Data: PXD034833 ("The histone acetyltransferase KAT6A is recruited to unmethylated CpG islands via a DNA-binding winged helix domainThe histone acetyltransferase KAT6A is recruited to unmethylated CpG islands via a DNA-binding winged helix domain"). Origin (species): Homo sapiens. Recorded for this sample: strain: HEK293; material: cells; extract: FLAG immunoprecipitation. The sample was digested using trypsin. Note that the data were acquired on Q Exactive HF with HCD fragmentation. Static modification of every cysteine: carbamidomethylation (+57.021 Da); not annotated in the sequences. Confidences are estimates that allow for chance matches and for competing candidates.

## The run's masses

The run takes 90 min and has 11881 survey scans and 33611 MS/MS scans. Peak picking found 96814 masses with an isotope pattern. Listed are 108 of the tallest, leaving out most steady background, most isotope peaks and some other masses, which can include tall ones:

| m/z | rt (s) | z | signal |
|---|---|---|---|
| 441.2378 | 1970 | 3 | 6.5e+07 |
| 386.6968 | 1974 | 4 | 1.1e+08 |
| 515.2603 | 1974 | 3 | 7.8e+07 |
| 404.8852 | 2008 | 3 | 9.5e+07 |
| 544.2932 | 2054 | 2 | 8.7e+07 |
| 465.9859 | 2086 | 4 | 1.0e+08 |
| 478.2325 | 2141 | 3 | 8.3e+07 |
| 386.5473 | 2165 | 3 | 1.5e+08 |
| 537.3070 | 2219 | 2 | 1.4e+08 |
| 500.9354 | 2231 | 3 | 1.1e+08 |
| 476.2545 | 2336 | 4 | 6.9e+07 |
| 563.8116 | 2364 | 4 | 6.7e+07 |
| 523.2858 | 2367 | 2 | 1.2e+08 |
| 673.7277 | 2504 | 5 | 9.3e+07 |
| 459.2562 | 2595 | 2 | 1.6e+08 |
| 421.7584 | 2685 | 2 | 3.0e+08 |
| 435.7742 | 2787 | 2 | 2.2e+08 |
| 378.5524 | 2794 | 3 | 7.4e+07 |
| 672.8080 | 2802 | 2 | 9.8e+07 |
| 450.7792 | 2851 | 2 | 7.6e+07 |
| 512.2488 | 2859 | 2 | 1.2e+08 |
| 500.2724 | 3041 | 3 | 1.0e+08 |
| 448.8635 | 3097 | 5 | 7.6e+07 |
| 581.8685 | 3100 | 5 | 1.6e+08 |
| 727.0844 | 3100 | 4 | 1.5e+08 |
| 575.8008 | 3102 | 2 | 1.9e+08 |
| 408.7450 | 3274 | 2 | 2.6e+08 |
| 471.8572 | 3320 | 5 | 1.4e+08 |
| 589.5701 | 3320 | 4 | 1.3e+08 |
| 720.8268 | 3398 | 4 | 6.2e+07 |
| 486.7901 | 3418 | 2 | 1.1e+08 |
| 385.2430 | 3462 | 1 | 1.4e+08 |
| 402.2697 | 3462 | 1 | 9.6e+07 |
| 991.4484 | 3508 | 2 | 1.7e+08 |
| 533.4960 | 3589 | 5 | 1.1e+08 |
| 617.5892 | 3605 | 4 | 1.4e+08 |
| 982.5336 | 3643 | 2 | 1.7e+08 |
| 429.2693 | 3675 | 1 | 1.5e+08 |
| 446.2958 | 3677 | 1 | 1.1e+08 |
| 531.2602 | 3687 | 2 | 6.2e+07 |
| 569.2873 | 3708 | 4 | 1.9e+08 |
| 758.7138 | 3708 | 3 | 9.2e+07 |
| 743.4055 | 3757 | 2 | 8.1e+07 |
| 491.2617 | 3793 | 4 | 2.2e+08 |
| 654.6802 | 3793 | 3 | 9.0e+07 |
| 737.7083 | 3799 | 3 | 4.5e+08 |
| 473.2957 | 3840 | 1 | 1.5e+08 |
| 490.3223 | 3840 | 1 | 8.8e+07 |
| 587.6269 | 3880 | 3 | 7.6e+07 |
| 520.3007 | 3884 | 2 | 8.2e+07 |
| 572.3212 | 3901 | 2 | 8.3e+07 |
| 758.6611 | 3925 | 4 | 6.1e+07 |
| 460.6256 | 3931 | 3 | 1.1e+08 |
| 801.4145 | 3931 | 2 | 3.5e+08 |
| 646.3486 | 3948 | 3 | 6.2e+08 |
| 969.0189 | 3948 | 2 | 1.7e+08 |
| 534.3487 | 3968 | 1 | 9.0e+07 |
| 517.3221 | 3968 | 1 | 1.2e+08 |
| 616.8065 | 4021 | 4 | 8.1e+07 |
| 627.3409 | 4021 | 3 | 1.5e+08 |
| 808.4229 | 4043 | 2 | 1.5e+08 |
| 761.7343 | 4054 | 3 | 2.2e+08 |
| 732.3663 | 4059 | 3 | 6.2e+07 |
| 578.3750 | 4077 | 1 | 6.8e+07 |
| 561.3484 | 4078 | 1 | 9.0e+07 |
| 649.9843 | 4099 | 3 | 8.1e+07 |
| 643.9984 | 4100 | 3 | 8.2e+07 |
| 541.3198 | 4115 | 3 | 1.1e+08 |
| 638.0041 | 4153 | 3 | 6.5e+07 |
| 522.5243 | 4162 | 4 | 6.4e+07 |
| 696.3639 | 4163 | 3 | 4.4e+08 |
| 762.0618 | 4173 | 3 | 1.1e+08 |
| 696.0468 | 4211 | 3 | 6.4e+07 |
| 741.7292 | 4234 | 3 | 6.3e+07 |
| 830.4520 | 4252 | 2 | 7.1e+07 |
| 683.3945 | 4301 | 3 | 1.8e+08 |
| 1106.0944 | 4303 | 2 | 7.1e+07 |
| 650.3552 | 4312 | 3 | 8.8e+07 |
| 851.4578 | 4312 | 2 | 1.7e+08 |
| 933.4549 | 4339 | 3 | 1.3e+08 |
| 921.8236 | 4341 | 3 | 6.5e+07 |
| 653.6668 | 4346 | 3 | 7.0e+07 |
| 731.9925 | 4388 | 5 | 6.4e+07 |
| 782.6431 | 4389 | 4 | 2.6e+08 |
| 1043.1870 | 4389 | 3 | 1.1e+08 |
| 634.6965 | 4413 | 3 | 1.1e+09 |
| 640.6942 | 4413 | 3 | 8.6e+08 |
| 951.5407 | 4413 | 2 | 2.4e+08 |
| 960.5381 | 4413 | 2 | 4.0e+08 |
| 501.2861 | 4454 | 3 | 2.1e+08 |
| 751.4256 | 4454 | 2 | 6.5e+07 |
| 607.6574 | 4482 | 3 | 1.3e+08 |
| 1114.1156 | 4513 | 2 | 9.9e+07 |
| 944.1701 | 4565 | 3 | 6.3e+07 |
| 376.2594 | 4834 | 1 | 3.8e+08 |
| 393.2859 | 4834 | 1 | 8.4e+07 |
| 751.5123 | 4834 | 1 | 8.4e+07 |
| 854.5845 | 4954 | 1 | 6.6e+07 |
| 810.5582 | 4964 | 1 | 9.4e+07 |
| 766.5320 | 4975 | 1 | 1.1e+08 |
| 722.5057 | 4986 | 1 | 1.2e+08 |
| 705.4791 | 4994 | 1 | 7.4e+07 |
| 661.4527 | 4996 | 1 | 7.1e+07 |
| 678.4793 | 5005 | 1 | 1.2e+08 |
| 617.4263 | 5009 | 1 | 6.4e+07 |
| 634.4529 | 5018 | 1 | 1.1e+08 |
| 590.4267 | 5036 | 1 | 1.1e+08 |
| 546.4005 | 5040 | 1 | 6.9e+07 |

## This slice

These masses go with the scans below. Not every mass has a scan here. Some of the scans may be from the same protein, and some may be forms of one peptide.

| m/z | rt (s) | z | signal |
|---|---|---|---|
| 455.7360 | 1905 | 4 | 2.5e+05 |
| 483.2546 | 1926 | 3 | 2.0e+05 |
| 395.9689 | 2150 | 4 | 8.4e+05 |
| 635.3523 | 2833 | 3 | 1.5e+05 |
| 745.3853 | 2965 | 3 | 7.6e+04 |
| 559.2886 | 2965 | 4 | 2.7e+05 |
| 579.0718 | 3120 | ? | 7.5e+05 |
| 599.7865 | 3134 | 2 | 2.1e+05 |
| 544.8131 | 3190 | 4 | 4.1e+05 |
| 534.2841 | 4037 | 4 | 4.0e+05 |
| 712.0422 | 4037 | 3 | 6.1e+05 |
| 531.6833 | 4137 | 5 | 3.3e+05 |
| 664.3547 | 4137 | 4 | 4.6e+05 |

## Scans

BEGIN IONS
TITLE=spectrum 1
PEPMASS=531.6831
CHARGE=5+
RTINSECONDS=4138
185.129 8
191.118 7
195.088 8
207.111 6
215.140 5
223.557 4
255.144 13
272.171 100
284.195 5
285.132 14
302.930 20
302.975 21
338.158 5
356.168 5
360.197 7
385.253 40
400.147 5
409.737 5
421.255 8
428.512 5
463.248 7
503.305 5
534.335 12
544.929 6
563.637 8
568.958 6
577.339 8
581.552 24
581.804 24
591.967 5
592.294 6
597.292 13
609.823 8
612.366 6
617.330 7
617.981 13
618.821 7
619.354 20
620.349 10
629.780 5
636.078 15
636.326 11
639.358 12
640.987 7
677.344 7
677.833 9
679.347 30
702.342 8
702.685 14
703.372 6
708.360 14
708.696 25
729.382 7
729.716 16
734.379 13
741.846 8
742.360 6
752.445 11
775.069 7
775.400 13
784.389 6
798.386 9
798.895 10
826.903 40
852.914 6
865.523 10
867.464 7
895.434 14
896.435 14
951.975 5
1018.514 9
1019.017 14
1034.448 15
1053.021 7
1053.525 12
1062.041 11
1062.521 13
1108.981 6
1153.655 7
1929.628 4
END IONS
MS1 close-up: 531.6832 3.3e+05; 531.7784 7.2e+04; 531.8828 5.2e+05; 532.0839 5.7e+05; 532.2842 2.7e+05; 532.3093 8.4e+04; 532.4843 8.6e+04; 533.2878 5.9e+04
First choice: LAFHGILLHGLEDRNYADSFLPR (99%)
From: Selenocysteine-specific elongation factor (EEFSEC, P57772)
Marked peaks:
y2	272.171
y3	385.253
y5	619.354
y6	734.379
y12++	741.846
y13++	798.386
y14++	826.903
y15++	895.434
y15+++	597.292
y16++	951.975
y19+++	729.382
y20+++	775.069
b2	185.129
b6	639.358
b7	752.445
b8	865.523
b16+++	617.330
b18++	1018.514
b18+++	679.347
b19++	1062.041
b19+++	708.360
y2-NH3	255.144
b19-H2O++	1053.021
b19-NH3++	1053.525
int HG	195.088
int GIL	284.195
int FH	285.132
int AFH	356.168
int HGIL	421.255
b19+++ isotope	708.696
y19+++ isotope	729.716
y20+++ isotope	775.400
y13++ isotope	798.895
b18++ isotope	1019.017

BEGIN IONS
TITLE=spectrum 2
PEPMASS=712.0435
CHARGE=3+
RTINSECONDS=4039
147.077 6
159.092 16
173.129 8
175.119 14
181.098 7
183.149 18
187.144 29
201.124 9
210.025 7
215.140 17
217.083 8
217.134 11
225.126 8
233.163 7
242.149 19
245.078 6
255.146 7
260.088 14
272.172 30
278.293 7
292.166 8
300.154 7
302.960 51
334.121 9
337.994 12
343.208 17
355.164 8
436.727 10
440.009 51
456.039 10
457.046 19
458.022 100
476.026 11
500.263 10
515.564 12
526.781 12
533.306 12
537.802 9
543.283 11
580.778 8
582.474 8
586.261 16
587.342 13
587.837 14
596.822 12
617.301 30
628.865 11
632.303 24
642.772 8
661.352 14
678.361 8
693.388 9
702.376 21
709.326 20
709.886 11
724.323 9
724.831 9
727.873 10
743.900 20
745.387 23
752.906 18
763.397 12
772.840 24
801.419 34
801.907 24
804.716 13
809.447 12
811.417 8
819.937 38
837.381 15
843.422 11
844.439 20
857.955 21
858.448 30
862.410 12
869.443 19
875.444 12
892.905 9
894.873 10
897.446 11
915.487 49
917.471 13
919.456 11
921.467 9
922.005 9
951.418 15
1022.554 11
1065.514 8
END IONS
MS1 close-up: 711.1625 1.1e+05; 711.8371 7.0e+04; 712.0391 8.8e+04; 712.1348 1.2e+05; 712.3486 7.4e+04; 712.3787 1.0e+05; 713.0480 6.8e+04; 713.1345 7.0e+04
First choice: GAYKIFVMATHGLLSSDAPR (99%)
From: Phosphoribosyl pyrophosphate synthase-associated protein 2 (PRPSAP2, O60256)
Marked peaks:
y1	175.119
y2	272.172
y3	343.208
y6	632.303
y7	745.387
y9	915.487
y10++	526.781
y14++	727.873
y15++	801.419
y16++	857.955
y17++	922.005
b5	533.306
y2-NH3	255.146

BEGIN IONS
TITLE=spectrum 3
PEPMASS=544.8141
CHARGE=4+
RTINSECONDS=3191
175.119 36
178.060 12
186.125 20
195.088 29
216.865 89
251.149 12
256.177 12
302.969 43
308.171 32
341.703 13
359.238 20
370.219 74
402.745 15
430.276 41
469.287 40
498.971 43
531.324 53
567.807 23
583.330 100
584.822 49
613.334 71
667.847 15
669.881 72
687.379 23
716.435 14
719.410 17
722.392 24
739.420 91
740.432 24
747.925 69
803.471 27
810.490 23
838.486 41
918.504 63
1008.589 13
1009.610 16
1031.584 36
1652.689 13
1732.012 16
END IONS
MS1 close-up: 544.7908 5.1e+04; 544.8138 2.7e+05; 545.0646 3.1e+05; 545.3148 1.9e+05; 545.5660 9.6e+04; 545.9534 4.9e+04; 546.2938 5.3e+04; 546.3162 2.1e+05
First choice: RVNVNVGVLGHIDSGKTALAR (99%)
From: Selenocysteine-specific elongation factor (EEFSEC, P57772)
Marked peaks:
y1	175.119
y3	359.238
y4	430.276
y5	531.324
y7	716.435
y8	803.471
y9	918.504
y10	1031.584
y11++	584.822
y12++	613.334
y13++	669.881
y14++	719.410
y15++	747.925
b2	256.177
b3	370.219
b4	469.287
b5	583.330
b6++	341.703
b7	739.420
b8	838.486
b10	1008.589
b13++	687.379
b7-NH3	722.392
a8	810.490
int GK	186.125
int GH	195.088
int HI	251.149
int LGH	308.171

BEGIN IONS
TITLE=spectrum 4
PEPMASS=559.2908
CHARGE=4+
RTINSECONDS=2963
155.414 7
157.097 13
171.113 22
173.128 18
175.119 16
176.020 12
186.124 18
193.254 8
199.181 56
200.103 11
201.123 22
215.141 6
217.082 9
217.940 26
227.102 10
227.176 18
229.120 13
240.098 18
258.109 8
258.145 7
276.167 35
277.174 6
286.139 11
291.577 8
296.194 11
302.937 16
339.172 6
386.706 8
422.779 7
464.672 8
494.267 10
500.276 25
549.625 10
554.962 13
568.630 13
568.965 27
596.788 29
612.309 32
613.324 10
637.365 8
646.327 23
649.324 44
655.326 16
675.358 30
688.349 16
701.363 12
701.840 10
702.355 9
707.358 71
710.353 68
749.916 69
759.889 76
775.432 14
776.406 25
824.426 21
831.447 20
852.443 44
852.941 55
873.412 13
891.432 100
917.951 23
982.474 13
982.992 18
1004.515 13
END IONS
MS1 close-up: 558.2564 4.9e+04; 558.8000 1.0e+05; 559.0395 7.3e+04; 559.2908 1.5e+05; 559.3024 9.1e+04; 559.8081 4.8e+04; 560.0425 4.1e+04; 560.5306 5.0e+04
First choice: LGVEMGKVQVYQEPNRETR as its M+1 isotope (99%)
From: Phosphoribosyl pyrophosphate synthase-associated protein 2 (PRPSAP2, O60256)
Marked peaks:
y1	175.119
y2	276.167
y5	675.358
y6++	386.706
y6+++	258.145
y9++	596.788
y10++	646.327
y11++	710.353
y12++	759.889
y13+++	549.625
y14++	852.443
y14+++	568.630
y15++	917.951
y15+++	612.309
y16++	982.474
y16+++	655.326
y17+++	688.349
y18+++	707.358
b2	171.113
y11-NH3++	701.840
int GVE	286.139
y14+++ isotope	568.965
y14++ isotope	852.941

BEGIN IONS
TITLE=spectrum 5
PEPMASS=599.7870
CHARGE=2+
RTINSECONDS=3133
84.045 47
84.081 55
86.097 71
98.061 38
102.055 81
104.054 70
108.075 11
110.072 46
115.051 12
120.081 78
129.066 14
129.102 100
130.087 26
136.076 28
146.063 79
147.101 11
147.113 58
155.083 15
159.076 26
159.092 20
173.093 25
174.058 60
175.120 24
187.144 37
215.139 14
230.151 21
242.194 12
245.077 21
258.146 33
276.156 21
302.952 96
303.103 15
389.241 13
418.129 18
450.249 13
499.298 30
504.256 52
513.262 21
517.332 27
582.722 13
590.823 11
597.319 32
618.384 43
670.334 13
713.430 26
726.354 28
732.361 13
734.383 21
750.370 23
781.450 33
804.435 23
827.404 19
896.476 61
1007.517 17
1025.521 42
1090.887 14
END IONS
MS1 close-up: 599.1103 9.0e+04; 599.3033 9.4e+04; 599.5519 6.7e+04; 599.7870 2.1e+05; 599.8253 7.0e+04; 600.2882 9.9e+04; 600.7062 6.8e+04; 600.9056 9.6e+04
First choice: (+42.01)-MEDYTKIEK (99%)
From: Cyclin-dependent kinase 1 (CDK1, P06493)
Marked peaks:
y1	147.113
y2	276.156
y3	389.241
y4	517.332
y5	618.384
y6	781.450
y7	896.476
y8	1025.521
y8++	513.262
b1	174.058
b2	303.103
b3	418.129
y1-H2O	129.102
y1-NH3	130.087
y2-H2O	258.146
y8-H2O	1007.517
y8-H2O++	504.256
a1	146.063
int TK	230.151
int ED	245.077
immonium E-H2O	84.045
immonium K-NH3	84.081
immonium L/I	86.097
immonium E	102.055
immonium M	104.054
immonium Y	136.076

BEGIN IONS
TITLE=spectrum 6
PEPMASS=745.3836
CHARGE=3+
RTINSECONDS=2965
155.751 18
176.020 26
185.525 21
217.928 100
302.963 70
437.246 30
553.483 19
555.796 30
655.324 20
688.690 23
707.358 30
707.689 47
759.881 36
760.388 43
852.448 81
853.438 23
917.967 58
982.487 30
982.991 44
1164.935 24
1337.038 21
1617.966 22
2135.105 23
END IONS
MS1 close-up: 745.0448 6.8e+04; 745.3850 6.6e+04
First choice: LGVEMGKVQVYQEPNRETR as its M+1 isotope (60%)
From: Phosphoribosyl pyrophosphate synthase-associated protein 2 (PRPSAP2, O60256), if the peptide is right
Marked peaks:
y12++	759.881
y14++	852.448
y15++	917.967
y16++	982.487
y16+++	655.324
y18+++	707.358
y18+++ isotope	707.689
y12++ isotope	760.388
y16++ isotope	982.991

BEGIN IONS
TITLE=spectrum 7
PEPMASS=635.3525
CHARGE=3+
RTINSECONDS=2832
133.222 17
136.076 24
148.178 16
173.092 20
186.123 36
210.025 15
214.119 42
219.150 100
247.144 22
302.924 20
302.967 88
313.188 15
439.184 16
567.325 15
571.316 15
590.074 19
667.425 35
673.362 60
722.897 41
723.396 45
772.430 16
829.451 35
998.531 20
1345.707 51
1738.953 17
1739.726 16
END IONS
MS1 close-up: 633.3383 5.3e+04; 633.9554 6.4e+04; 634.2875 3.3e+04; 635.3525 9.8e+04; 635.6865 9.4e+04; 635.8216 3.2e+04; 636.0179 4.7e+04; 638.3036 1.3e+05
First choice: FVNVVPTFGKKKGPNANS (60%)
From: Ubiquitin-like FUBI-ribosomal protein eS30 fusion protein (FAU, P62861), if the peptide is right
Marked peaks:
y13	1345.707
y13++	673.362
y14++	722.897
y15++	772.430
y16++	829.451
b2	247.144
y17-H2O	1738.953
a2	219.150
int GK	186.123
int VN	214.119
int VNV	313.188
y14++ isotope	723.396

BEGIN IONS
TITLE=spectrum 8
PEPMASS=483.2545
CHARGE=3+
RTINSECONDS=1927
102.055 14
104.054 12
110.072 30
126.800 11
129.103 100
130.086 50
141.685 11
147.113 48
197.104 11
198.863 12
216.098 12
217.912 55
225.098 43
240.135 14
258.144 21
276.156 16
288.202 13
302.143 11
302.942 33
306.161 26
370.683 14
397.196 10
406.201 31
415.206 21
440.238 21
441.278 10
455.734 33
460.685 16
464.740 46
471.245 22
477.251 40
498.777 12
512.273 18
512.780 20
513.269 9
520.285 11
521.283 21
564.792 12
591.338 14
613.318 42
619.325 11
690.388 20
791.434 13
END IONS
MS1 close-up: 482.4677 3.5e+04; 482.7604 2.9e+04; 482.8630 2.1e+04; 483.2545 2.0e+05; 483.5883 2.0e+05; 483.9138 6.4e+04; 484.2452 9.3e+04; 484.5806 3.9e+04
First choice: EHRPHTAVLMEK (99%)
From: Tripartite motif-containing protein 26 (TRIM26, Q12899)
Marked peaks:
y1	147.113
y2	276.156
y4	520.285
y6	690.388
y7	791.434
y9++	513.269
y10++	591.338
y11+++	440.238
b7++	415.206
b8++	464.740
b9++	521.283
y1-H2O	129.103
y1-NH3	130.086
y2-H2O	258.144
b6-H2O++	370.683
b7-H2O++	406.201
b8-H2O++	455.734
b9-H2O++	512.273
b9-NH3++	512.780
a1	102.055
precursor-H2O+++	477.251
immonium M	104.054
immonium H	110.072

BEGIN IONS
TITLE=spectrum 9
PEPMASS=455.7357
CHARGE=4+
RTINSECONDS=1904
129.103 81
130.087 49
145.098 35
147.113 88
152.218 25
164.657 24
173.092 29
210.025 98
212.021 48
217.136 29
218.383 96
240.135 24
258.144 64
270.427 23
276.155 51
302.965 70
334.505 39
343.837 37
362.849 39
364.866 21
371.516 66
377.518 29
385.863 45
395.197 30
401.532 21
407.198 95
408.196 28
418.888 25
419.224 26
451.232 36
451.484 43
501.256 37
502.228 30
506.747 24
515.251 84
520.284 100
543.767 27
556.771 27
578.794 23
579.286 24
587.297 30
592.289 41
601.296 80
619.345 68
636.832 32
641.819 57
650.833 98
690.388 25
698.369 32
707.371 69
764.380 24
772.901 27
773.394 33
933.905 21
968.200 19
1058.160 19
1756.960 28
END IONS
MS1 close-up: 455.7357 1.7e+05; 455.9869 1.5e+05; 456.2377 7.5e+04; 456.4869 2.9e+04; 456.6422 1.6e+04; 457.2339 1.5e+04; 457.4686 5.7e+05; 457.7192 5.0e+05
Compared with scan 8, this peptide measures about 372.17 Da heavier. Shared peaks include that scan's y1, y2, y4 and y6. Shifted by that mass, divided by the ion's charge: scan 8's b7++ to 601.296 (b10++ here), b8++ to 650.833 (b11++ here), b9++ to 707.371 (b12++ here).
First choice: ESREHRPHTAVLMEK (99%)
From: Tripartite motif-containing protein 26 (TRIM26, Q12899)
Marked peaks:
y1	147.113
y2	276.155
y3	407.198
y4	520.284
y5	619.345
y6	690.388
b4	502.228
b8++	515.251
b8+++	343.837
b9+++	377.518
b10++	601.296
b11++	650.833
b12++	707.371
b13++	772.901
y1-H2O	129.103
y1-NH3	130.087
y2-H2O	258.144
b8-NH3++	506.747
b9-H2O++	556.771
b10-H2O++	592.289
b11-H2O++	641.819
b12-H2O++	698.369
b13-NH3++	764.380
precursor-H2O++++	451.232
precursor-NH3++++	451.484
int TA-CO	145.098
int TA	173.092

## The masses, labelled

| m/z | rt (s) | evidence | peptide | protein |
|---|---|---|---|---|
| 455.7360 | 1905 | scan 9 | ESREHRPHTAVLMEK | TRIM26 |
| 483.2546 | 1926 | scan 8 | EHRPHTAVLMEK | TRIM26 |
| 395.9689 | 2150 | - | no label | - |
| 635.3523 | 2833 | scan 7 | FVNVVPTFGKKKGPNANS (uncertain) | FAU, if the peptide is right |
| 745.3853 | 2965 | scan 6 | LGVEMGKVQVYQEPNRETR as its M+1 isotope (uncertain) | PRPSAP2, if the peptide is right |
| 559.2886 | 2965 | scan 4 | LGVEMGKVQVYQEPNRETR as its M+1 isotope | PRPSAP2 |
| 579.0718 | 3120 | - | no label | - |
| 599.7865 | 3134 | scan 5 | (+42.01)-MEDYTKIEK | CDK1 |
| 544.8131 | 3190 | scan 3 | RVNVNVGVLGHIDSGKTALAR | EEFSEC |
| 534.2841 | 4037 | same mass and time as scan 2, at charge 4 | GAYKIFVMATHGLLSSDAPR | PRPSAP2 |
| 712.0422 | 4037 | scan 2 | GAYKIFVMATHGLLSSDAPR | PRPSAP2 |
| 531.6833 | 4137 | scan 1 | LAFHGILLHGLEDRNYADSFLPR | EEFSEC |
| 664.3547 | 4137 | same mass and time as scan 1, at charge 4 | LAFHGILLHGLEDRNYADSFLPR | EEFSEC |

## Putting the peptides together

- Scans 1 and 3: 2 peptides of Selenocysteine-specific elongation factor (EEFSEC, P57772). These scans cover residues 5-25 and 444-466 of its 596 residues.
- Scans 2 and 4: 2 peptides of Phosphoribosyl pyrophosphate synthase-associated protein 2 (PRPSAP2, O60256). These scans cover residues 42-60 and 289-308 of its 369 residues. Scan 6 may belong here too.
- Scans 8 and 9: 2 peptides of Tripartite motif-containing protein 26 (TRIM26, Q12899). These scans cover residues 126-140 of its 539 residues.